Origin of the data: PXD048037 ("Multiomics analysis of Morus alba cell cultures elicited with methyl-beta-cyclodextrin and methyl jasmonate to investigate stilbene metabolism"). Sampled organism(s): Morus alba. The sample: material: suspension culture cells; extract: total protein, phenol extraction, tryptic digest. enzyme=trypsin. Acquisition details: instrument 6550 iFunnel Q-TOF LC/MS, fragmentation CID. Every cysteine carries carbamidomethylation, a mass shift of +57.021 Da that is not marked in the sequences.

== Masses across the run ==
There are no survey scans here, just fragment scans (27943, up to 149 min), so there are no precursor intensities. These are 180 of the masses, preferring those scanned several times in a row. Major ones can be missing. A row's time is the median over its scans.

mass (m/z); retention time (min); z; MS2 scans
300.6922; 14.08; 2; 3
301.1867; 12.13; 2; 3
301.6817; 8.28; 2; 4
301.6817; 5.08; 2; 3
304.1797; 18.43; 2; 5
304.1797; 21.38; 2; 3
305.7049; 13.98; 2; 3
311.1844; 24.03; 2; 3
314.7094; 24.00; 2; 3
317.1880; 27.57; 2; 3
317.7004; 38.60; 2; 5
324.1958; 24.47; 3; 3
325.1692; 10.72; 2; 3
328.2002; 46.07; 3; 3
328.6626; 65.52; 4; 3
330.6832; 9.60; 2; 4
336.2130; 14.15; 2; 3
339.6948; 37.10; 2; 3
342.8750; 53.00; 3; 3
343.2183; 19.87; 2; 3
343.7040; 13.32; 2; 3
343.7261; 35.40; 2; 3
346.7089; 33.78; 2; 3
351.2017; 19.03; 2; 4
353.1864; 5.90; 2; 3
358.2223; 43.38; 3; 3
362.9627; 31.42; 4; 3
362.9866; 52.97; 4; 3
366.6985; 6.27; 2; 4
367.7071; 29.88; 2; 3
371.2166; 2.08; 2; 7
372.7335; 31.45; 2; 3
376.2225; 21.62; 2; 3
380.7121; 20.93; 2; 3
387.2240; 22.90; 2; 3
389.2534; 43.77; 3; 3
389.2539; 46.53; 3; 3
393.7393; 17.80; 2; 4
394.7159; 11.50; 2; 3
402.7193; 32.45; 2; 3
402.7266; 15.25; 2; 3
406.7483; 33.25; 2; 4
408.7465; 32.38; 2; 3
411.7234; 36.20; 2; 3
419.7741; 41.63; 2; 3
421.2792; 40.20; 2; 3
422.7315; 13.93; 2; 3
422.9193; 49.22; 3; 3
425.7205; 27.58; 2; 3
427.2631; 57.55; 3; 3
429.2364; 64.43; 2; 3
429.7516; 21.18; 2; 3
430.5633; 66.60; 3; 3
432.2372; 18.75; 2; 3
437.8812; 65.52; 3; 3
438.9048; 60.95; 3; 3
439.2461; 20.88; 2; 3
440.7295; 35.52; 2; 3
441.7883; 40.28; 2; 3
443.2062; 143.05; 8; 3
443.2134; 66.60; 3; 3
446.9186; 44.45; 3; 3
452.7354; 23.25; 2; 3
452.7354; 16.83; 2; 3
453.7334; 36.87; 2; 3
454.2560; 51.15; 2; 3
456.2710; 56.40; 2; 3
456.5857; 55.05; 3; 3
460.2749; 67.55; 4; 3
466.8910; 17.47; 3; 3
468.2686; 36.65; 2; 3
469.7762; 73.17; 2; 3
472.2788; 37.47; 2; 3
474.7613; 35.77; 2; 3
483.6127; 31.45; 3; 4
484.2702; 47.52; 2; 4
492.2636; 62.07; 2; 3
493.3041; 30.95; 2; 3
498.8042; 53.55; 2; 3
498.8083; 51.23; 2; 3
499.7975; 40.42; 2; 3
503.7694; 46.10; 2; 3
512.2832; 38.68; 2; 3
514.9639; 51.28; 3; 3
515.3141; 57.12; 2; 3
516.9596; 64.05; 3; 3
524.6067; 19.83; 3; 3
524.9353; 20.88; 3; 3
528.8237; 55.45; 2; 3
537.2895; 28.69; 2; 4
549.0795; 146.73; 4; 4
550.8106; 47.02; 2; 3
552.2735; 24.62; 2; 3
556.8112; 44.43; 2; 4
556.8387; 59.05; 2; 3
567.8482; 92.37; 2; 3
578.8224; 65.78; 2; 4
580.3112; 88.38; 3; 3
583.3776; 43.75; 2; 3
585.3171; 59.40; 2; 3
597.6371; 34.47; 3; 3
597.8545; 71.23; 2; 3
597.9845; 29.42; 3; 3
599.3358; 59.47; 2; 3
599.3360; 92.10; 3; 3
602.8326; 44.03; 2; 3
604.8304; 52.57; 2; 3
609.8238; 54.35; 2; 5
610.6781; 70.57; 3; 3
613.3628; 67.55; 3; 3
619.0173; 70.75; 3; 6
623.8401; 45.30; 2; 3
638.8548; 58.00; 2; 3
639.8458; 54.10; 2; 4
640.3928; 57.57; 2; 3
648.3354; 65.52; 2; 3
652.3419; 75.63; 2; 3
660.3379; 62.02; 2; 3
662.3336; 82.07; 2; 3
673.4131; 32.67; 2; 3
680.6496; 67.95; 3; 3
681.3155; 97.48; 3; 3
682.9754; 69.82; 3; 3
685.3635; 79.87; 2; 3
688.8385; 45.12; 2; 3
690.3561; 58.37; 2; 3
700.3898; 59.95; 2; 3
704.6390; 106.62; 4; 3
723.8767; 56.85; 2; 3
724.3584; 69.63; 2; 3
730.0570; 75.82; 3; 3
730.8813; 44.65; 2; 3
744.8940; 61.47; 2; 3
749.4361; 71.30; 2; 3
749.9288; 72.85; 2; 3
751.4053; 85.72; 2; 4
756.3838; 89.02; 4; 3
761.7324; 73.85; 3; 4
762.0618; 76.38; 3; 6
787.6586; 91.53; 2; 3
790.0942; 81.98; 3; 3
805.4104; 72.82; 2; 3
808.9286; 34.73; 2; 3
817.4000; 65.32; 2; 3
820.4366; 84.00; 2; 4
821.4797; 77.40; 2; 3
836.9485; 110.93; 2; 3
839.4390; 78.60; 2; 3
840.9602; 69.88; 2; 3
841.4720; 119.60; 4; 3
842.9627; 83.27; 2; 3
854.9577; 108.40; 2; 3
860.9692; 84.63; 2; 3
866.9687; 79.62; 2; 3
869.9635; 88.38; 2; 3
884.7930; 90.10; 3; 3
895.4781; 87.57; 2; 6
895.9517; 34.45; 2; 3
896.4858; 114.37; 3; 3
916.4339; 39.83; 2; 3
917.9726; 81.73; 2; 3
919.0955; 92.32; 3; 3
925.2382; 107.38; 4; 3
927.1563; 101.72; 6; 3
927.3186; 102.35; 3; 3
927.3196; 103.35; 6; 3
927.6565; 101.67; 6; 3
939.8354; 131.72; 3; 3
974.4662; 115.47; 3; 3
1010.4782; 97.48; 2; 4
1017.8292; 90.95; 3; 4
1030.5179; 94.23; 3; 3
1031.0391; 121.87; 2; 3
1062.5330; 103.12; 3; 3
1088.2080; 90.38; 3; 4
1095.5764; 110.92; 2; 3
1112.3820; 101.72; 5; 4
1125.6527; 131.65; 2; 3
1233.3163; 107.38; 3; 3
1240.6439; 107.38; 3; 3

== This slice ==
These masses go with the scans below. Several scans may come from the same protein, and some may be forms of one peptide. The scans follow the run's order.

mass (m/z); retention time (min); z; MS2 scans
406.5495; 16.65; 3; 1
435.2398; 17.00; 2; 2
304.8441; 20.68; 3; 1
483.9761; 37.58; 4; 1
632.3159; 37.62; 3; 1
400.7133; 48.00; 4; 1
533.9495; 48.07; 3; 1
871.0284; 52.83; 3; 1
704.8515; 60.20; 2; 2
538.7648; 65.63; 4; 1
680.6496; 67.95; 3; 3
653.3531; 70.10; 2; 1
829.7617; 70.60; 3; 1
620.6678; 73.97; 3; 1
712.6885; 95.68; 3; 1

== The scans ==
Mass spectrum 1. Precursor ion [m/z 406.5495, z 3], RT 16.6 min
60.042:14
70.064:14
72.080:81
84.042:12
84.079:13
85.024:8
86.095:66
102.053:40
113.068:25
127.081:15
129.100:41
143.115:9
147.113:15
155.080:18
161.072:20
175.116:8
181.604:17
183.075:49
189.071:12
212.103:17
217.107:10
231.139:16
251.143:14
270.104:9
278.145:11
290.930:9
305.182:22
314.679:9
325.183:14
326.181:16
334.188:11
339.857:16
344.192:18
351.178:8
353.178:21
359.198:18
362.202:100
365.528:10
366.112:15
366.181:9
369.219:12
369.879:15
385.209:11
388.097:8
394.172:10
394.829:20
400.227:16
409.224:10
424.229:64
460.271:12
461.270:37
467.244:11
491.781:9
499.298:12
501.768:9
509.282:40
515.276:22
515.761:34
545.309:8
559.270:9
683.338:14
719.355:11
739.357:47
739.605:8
Peak assignments:
147.113: y1+ +K
305.182: y3+ +SA
362.202: y4+ +G
181.604: y4++
461.270: y5+ +V
231.139: y5++
719.355: y7+ +EE
424.229: y8++ +K
509.282: y10++ +GL
339.857: y10+++
344.192: y4-H2O+
351.178: y7-H2O++
183.075: b2-H2O+
353.178: b4-H2O+
739.357: b7-H2O+
102.053: a1+
72.080: V immonium
86.095: L/I immonium
Possible identities:
1. EAGLKEEVGSAK - 99%
Source protein: 6-phosphogluconate dehydrogenase, decarboxylating (L484_012090, W9S0V2, Morus notabilis)

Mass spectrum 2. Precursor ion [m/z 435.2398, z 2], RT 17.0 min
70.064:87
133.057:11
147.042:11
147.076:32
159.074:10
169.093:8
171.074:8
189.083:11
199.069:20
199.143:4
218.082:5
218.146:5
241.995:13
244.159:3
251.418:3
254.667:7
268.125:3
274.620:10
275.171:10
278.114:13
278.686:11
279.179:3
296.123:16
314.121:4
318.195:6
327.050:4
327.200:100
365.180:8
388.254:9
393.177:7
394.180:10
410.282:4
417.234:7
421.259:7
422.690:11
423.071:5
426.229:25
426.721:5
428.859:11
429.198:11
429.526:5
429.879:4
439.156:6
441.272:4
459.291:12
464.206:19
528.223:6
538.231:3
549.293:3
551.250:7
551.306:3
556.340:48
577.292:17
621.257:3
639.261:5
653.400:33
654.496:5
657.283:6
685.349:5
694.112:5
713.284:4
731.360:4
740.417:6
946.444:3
Peak assignments:
147.076: y1+ +Q
275.171: y2+ +K
388.254: y3+ +L
459.291: y4+ +A
556.340: y5+ +P
653.400: y6+ +P
327.200: y6++
740.417: y7+ +S
199.069: b2-H2O+
296.123: b3-H2O+
393.177: b4-H2O+
464.206: b5-H2O+
577.292: b6-H2O+
426.229: p-H2O++
426.721: p-NH3++
70.064: P immonium
Possible identities:
1. ESPPALKQ - 99%
Source protein: alpha-D-xyloside xylohydrolase (L484_014667, W9SB70, Morus notabilis)

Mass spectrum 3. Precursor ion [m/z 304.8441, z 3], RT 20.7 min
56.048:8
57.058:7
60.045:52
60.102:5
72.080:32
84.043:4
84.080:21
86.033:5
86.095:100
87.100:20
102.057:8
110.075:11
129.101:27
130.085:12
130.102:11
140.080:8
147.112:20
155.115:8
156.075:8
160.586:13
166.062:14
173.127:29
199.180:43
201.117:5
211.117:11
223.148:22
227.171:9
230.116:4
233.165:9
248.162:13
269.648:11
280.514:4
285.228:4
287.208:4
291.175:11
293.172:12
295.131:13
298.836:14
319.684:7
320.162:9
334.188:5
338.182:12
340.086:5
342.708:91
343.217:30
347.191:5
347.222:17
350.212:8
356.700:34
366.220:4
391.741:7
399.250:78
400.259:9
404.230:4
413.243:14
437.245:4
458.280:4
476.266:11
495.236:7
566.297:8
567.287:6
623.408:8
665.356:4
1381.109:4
Peak assignments:
147.112: y1+ +K
248.162: y2+ +T
347.222: y3+ +V
476.266: y4+ +E
356.700: y6++ +HV
413.243: y7++ +L
338.182: b3+ +SLH
437.245: b4+ +V
566.297: b5+ +E
665.356: b6+ +V
129.101: y1-H2O+
130.085: y1-NH3+
404.230: y7-H2O++
160.586: b3-H2O++
60.045: a1+
173.127: a2+
298.836: p-H2O+++
72.080: V immonium
84.043: E-H2O immonium
84.080: K-NH3 immonium
86.095: L/I immonium
87.100: L/I immonium iso1
Possible identities:
1. SLHVEVTK - 99%
Source protein: Glabrous enhancer-binding protein-like DBD domain-containing protein (L484_019355, W9RZS0, Morus notabilis)

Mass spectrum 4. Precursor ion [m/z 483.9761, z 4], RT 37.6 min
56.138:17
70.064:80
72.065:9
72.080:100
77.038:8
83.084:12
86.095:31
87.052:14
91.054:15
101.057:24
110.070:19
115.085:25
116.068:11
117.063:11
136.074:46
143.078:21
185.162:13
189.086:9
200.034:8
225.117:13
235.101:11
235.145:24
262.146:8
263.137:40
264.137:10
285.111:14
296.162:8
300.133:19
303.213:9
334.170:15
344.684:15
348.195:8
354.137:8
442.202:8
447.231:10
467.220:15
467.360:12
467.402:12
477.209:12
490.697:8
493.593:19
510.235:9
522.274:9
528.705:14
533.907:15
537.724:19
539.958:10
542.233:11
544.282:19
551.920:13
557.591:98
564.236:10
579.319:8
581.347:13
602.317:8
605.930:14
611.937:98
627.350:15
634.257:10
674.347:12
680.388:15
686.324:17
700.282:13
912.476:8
Peak assignments:
447.231: y4+
544.282: y5+ +P
477.209: y13+++
510.235: y14+++ +V
533.907: y15+++ +A
557.591: y16+++ +A
611.937: y17+++ +Y
263.137: b2+ +VY
334.170: b3+ +A
264.137: y5-NH3++
235.145: a2+
70.064: P immonium
72.080: V immonium
136.074: Y immonium
Possible identities:
1. VYAAVSEKPGDSFPNASR and a calcium ion in place of two protons (+37.947 Da), position not fixed by the fragments - 40%
Source protein: Elongation factor 1-beta 1 (L484_022530, W9R533, Morus notabilis), if the peptide is right

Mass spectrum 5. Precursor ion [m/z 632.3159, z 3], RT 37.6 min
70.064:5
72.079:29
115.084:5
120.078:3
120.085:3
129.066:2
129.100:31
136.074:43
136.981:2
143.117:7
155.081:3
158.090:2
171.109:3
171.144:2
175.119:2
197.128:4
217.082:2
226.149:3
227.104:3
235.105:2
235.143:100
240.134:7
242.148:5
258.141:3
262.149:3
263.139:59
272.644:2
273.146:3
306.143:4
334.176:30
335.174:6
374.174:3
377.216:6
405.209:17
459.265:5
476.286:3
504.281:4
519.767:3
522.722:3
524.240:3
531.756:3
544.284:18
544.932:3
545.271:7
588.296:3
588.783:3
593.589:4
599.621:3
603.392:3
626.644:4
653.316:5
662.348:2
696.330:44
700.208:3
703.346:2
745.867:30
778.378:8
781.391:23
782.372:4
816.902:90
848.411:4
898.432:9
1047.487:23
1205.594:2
Peak assignments:
175.119: y1+ +R
262.149: y2+ +S
544.284: y5+ +PNA
272.644: y5++
778.378: y7+ +SF
1047.487: y10+ +PGD
524.240: y10++
588.296: y11++ +K
696.330: y13++ +SE
745.867: y14++ +V
781.391: y15++ +A
816.902: y16++ +A
544.932: y16+++
898.432: y17++ +Y
263.139: b2+ +VY
334.176: b3+ +A
405.209: b4+ +A
504.281: b5+ +V
158.090: y1-NH3+
235.143: a2+
377.216: a4+
476.286: a5+
626.644: p-NH3+++
155.081: internal PG
217.082: internal SE
235.105: internal YA
242.148: internal AAV
306.143: internal YAA
70.064: P immonium
72.079: V immonium
120.078: F immonium
136.074: Y immonium
Possible identities:
1. VYAAVSEKPGDSFPNASR - 99%
Source protein: Elongation factor 1-beta 1 (L484_022530, W9R533, Morus notabilis)

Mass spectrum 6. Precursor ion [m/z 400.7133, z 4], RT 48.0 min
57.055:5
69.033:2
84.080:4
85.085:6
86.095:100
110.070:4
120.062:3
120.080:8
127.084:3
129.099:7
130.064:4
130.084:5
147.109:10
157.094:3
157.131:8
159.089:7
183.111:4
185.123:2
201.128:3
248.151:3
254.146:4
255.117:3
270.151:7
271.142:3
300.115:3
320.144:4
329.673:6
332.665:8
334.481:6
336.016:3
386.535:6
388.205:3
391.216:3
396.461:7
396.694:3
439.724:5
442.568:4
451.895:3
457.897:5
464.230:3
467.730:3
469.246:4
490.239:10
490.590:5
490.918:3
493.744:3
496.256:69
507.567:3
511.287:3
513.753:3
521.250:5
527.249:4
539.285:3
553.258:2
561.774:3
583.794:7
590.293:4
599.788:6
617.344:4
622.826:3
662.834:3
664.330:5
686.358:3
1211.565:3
Peak assignments:
147.109: y1+ +K
664.330: y5+
332.665: y5++
686.358: y11++
496.256: y12+++ +D
539.285: b5+
270.151: b5++
583.794: b10++
130.084: y1-NH3+
599.788: y10-NH3++
391.216: b7-H2O++
396.461: p-NH3++++
84.080: K-NH3 immonium
86.095: L/I immonium
110.070: H immonium
120.080: F immonium
159.089: W immonium
Possible identities:
1. IDRPGLFHTEWTK - 90%
Source protein: 6-phosphogluconate dehydrogenase, decarboxylating (L484_012090, W9S0V2, Morus notabilis)

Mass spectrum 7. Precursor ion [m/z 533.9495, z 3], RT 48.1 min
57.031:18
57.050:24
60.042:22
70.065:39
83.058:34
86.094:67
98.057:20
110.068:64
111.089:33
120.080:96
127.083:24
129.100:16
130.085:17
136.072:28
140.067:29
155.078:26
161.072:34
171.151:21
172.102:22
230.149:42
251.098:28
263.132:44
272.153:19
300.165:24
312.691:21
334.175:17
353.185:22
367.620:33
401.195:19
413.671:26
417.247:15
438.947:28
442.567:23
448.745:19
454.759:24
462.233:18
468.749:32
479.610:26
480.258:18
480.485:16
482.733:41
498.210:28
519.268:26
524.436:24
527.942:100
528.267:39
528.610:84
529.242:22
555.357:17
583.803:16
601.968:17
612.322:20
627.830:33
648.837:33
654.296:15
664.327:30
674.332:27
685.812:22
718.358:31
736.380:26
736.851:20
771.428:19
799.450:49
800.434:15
Peak assignments:
664.327: y5+
401.195: y6++ +H
799.450: b7+
468.749: b8++ +H
583.803: b10++ +TE
130.085: y1-NH3+
230.149: y2-H2O+
718.358: b12-H2O++
527.942: p-H2O+++
528.267: p-NH3+++
70.065: P immonium
86.094: L/I immonium
120.080: F immonium
Possible identities:
1. IDRPGLFHTEWTK - 85%
Source protein: 6-phosphogluconate dehydrogenase, decarboxylating (L484_012090, W9S0V2, Morus notabilis)

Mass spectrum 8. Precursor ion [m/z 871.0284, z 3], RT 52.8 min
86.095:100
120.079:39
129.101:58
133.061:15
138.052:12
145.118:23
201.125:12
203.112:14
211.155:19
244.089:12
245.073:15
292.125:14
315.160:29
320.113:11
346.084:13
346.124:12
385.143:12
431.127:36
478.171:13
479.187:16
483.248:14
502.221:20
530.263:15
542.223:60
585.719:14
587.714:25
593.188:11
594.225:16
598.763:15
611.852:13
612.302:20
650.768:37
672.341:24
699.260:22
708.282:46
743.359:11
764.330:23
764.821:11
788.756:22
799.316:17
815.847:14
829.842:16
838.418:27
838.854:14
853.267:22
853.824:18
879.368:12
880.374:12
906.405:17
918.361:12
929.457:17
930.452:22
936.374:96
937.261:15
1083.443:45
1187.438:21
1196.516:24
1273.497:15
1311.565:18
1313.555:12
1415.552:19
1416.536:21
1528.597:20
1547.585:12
Peak assignments:
764.330: y6+
879.368: y7+ +D
936.374: y8+ +G
1083.443: y9+ +F
542.223: y9++
1196.516: y10+ +L
598.763: y10++
1311.565: y11+ +D
315.160: b3+ +KDA
483.248: b5+ +PA
612.302: b6+ +E
479.187: b9++ +DDD
1187.438: b11+ +DD
594.225: b11++
650.768: b12++ +I
1415.552: b13+ +D
708.282: b13++
764.821: b14++ +L
129.101: y1-H2O+
918.361: y8-H2O+
699.260: b13-H2O++
829.842: b15-NH3++
346.124: internal DET
86.095: L/I immonium
120.079: F immonium
880.374: y7+ iso1
Possible identities:
1. KDAPAEDDDDDIDLFGDETEEEK - 99%
Source protein: Elongation factor 1-beta 1 (L484_022530, W9R533, Morus notabilis)

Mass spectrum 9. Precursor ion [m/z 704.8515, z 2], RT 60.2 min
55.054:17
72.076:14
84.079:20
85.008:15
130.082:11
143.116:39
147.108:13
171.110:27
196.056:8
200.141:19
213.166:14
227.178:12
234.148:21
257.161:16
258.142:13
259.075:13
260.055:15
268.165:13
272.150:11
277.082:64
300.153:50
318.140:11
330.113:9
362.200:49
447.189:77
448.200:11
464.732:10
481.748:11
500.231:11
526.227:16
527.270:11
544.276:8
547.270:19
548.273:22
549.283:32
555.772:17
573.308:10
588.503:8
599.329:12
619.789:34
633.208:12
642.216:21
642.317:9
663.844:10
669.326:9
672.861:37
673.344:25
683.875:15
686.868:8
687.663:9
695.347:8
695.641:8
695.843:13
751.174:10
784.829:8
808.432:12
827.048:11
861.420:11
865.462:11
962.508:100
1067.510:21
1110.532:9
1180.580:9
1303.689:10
Peak assignments:
234.148: y2+ +SK
362.200: y4+ +GA
548.273: y5+ +W
695.347: y6+ +F
808.432: y7+ +L
865.462: y8+ +G
962.508: y9+ +P
481.748: y9++
619.789: y11++ +EM[Oxidation]
669.326: y12++ +V
171.110: b2+ +AV
300.153: b3+ +E
447.189: b4+ +M[Oxidation]
861.420: b8+
526.227: b5-H2O+
143.116: a2+
695.843: p-H2O++
259.075: internal EM[Oxidation]-H2O
268.165: internal PGL
277.082: internal EM[Oxidation]
84.079: K-NH3 immonium
Possible identities:
1. AVEM[Oxidation]PGLFWGASK - 99%
Source protein: Elongation factor 1-beta 1 (L484_022530, W9R533, Morus notabilis)

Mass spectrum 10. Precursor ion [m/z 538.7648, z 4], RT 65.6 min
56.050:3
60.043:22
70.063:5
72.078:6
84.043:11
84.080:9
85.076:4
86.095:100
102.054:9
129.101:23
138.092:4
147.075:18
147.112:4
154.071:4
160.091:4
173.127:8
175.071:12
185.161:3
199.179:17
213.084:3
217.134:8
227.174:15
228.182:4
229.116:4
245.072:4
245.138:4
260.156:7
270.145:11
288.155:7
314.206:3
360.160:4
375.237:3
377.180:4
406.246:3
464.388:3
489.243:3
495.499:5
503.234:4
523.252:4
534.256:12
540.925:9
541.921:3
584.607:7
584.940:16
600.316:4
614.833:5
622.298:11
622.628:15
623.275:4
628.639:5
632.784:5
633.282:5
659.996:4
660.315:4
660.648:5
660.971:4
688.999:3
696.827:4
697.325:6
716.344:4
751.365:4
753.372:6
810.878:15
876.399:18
Peak assignments:
147.112: y1+ +K
406.246: y3+ +MK
751.365: y6+ +ETD
632.784: y10++
696.827: y11++ +K
753.372: y12++ +I
810.878: y13++ +D
540.925: y13+++
876.399: y14++ +M
584.607: y14+++
622.298: y15+++ +L
659.996: y16+++ +I
688.999: y17+++ +S
175.071: b2+ +SS
288.155: b3+ +I
129.101: y1-H2O+
270.145: b3-H2O+
60.043: a1+
147.075: a2+
260.156: a3+
534.256: p-H2O++++
199.179: internal IL-CO
227.174: internal IL
229.116: internal DI
314.206: internal SIL
360.160: internal LMD
70.063: P immonium
84.043: E-H2O immonium
84.080: K-NH3 immonium
86.095: L/I immonium
102.054: E immonium
622.628: y15+++ iso1
633.282: y10++ iso1
697.325: y11++ iso1
Possible identities:
1. SSILMDIKPWDDETDMKK - 99%
Source protein: Elongation factor 1-beta 1 (L484_022530, W9R533, Morus notabilis)

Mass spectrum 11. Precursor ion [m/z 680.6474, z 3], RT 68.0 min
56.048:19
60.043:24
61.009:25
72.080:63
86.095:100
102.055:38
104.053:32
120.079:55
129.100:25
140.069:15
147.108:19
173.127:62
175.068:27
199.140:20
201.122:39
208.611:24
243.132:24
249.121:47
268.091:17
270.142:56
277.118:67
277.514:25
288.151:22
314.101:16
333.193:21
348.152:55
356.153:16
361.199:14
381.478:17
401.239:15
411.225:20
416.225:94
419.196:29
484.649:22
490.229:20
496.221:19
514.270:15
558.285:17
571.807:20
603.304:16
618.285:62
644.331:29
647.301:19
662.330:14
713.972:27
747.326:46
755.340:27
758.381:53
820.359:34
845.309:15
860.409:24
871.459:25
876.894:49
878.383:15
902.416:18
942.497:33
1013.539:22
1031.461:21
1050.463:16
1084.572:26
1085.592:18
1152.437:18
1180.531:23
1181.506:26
Relative to scan 10, the neutral mass is about 112.11 Da lighter. Recurring here: that scan's b2+ and b3+. Moved by the same mass, divided by the ion's charge: scan 10's y14++ to 820.359 (y13++ here).
Peak assignments:
1152.437: y9+
820.359: y13++
876.894: y14++ +L
175.068: b2+ +SS
288.151: b3+ +I
401.239: b4+ +L
647.301: b6+ +MD
129.100: y1-H2O+
277.118: y2-NH3+
270.142: b3-H2O+
514.270: b5-H2O+
871.459: b8-NH3+
60.043: a1+
86.095: L/I immonium
102.055: E immonium
104.053: M immonium
Possible identities:
1. SSILMDIKPWDDETDM[Oxidation]K - 90%
Source protein: Elongation factor 1-beta 1 (L484_022530, W9R533, Morus notabilis)
Likely interfering peptide: FEAAALNPVDWK, 2+, precursor 680.85. Ions: b3+ 348.152, b6+ 603.304, y5+ 644.331, y8+ 942.497, y10+ 1084.572

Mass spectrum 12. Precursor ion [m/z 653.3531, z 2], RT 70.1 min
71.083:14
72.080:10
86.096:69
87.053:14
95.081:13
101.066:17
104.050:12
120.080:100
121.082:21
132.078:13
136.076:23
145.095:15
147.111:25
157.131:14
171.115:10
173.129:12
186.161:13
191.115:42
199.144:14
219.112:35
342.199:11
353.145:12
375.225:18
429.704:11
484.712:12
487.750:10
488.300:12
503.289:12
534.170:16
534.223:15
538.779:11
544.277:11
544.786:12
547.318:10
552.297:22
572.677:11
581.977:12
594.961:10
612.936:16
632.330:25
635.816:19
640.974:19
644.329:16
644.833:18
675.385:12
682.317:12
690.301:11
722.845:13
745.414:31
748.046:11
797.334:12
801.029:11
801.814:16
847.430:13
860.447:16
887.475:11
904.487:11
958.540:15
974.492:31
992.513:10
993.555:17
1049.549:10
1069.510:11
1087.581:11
Peak assignments:
147.111: y1+ +K
375.225: y3+ +VE
488.300: y4+ +I
745.414: y6+ +AW
974.492: y8+ +DN
487.750: y8++
1087.581: y9+ +L
219.112: b2+ +FA
191.115: a2+
644.329: p-H2O++
644.833: p-NH3++
342.199: internal IVE
72.080: V immonium
86.096: L/I immonium
120.080: F immonium
121.082: F immonium iso1
Possible identities:
1. FALDNAWIVEK - 90%
Source protein: alpha-D-xyloside xylohydrolase (L484_014667, W9SB70, Morus notabilis)

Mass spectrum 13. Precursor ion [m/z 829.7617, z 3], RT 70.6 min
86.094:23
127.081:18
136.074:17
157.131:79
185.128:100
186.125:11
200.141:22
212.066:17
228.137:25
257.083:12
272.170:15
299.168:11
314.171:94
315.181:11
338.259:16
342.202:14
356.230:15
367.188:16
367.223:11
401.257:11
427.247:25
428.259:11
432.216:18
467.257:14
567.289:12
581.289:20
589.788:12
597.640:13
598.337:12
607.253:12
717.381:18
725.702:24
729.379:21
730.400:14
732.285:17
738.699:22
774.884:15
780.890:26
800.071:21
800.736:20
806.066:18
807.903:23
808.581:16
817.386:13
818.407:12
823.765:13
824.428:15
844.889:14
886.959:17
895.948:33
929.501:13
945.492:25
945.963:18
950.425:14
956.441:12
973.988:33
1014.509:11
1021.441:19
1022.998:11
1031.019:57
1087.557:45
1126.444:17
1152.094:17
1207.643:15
Peak assignments:
272.170: y2+ +PR
729.379: y6+
929.501: y8+ +TV
717.381: y12++
774.884: y13++ +D
895.948: y15++ +EL
945.492: y16++ +V
973.988: y17++ +G
1031.019: y18++ +N
1087.557: y19++ +L
1152.094: y20++ +E
185.128: b2+ +AL
314.171: b3+ +E
427.247: b4+ +L
886.959: y15-H2O++
581.289: b6-NH3+
157.131: a2+
823.765: p-H2O+++
342.202: internal VEL
86.094: L/I immonium
136.074: Y immonium
Possible identities:
1. ALELNGVELDNNYLTVEEAKPR - 99%
Source protein: RRM domain-containing protein (L484_018090, W9R5T2, Morus notabilis)

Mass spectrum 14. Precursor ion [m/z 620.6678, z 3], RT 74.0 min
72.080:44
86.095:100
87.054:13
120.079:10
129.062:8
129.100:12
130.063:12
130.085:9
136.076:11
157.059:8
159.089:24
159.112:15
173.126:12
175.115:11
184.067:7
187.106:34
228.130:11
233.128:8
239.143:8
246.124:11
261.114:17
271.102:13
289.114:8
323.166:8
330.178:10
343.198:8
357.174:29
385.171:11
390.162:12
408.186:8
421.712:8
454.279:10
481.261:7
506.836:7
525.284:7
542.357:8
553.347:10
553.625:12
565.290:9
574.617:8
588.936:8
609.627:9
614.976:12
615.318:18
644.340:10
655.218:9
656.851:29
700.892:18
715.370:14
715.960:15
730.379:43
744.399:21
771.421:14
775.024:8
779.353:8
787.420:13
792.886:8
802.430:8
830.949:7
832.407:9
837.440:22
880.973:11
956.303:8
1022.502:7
Peak assignments:
802.430: y8+
644.340: y13++
700.892: y14++ +L
744.399: y15++ +S
837.440: y16++ +W
187.106: b2+ +VS
129.100: y1-H2O+
130.085: y1-NH3+
159.112: a2+
614.976: p-NH3+++
357.174: internal AVAD
72.080: V immonium
86.095: L/I immonium
87.054: N immonium
159.089: W immonium
Possible identities:
1. VSWSLTGDVLAVADGNKK - 90%
Source protein: Protein SEC13-like protein (L484_026263, W9R6B1, Morus notabilis)

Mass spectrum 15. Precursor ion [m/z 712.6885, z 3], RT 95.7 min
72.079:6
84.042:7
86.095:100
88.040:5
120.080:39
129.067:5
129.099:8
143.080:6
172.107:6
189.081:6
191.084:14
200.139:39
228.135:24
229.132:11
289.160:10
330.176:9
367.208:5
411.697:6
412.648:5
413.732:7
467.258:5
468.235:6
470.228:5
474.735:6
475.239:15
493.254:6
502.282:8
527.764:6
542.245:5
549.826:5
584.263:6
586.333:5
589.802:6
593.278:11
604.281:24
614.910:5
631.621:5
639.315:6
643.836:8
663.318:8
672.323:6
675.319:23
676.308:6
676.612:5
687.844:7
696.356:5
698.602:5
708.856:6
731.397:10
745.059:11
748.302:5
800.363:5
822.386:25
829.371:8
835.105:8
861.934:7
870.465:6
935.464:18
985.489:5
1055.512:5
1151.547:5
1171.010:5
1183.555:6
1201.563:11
Peak assignments:
289.160: y2+ +NR
475.239: y3+ +W
604.281: y4+ +E
675.319: y5+ +A
822.386: y6+ +F
411.697: y6++
935.464: y7+ +I
468.235: y7++
1151.547: y9+ +SE
228.135: b2+ +NI
985.489: b10+
1201.563: b12+ +SE
1183.555: b12-H2O+
200.139: a2+
86.095: L/I immonium
120.080: F immonium
Possible identities:
1. NIGGLSNSELSEIFAEWNR - 90%
Source protein: 6-phosphogluconate dehydrogenase, decarboxylating (L484_012090, W9S0V2, Morus notabilis)

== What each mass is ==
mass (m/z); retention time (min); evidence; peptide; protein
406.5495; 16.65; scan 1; EAGLKEEVGSAK; 6-phosphogluconate dehydrogenase, decarboxylating (W9S0V2)
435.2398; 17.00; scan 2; ESPPALKQ; alpha-D-xyloside xylohydrolase (W9SB70)
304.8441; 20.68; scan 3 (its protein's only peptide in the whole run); SLHVEVTK; Glabrous enhancer-binding protein-like DBD domain-containing protein (W9RZS0) (rests on one peptide)
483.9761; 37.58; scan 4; VYAAVSEKPGDSFPNASR + a calcium ion in place of two protons (+37.947 Da) (site open) (only a guess); Elongation factor 1-beta 1 (W9R533), if the peptide is right
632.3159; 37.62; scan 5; VYAAVSEKPGDSFPNASR; Elongation factor 1-beta 1 (W9R533)
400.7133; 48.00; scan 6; IDRPGLFHTEWTK; 6-phosphogluconate dehydrogenase, decarboxylating (W9S0V2)
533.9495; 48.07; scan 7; IDRPGLFHTEWTK; 6-phosphogluconate dehydrogenase, decarboxylating (W9S0V2)
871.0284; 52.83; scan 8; KDAPAEDDDDDIDLFGDETEEEK; Elongation factor 1-beta 1 (W9R533)
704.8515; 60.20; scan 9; AVEM[Oxidation]PGLFWGASK; Elongation factor 1-beta 1 (W9R533)
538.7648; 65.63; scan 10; SSILMDIKPWDDETDMKK; Elongation factor 1-beta 1 (W9R533)
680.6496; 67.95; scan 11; SSILMDIKPWDDETDM[Oxidation]K; Elongation factor 1-beta 1 (W9R533)
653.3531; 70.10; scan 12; FALDNAWIVEK; alpha-D-xyloside xylohydrolase (W9SB70)
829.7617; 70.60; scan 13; ALELNGVELDNNYLTVEEAKPR; RRM domain-containing protein (W9R5T2)
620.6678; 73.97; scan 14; VSWSLTGDVLAVADGNKK; Protein SEC13-like protein (W9R6B1)
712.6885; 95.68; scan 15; NIGGLSNSELSEIFAEWNR; 6-phosphogluconate dehydrogenase, decarboxylating (W9S0V2)

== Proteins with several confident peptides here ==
- Scans 1, 6, 7 and 15: 3 peptides of 6-phosphogluconate dehydrogenase, decarboxylating (L484_012090, W9S0V2, Morus notabilis). These scans cover residues 212-230, 312-323 and 470-482 of its 495 residues.
- Scans 2 and 12: 2 peptides of alpha-D-xyloside xylohydrolase (L484_014667, W9SB70, Morus notabilis). These scans cover residues 105-112 and 846-856 of its 932 residues.
- Scans 5, 8, 9, 10 and 11: 5 peptides of Elongation factor 1-beta 1 (L484_022530, W9R533, Morus notabilis). These scans cover residues 39-56, 90-112, 134-151 and 158-170 of its 222 residues. Scan 4 may belong here too.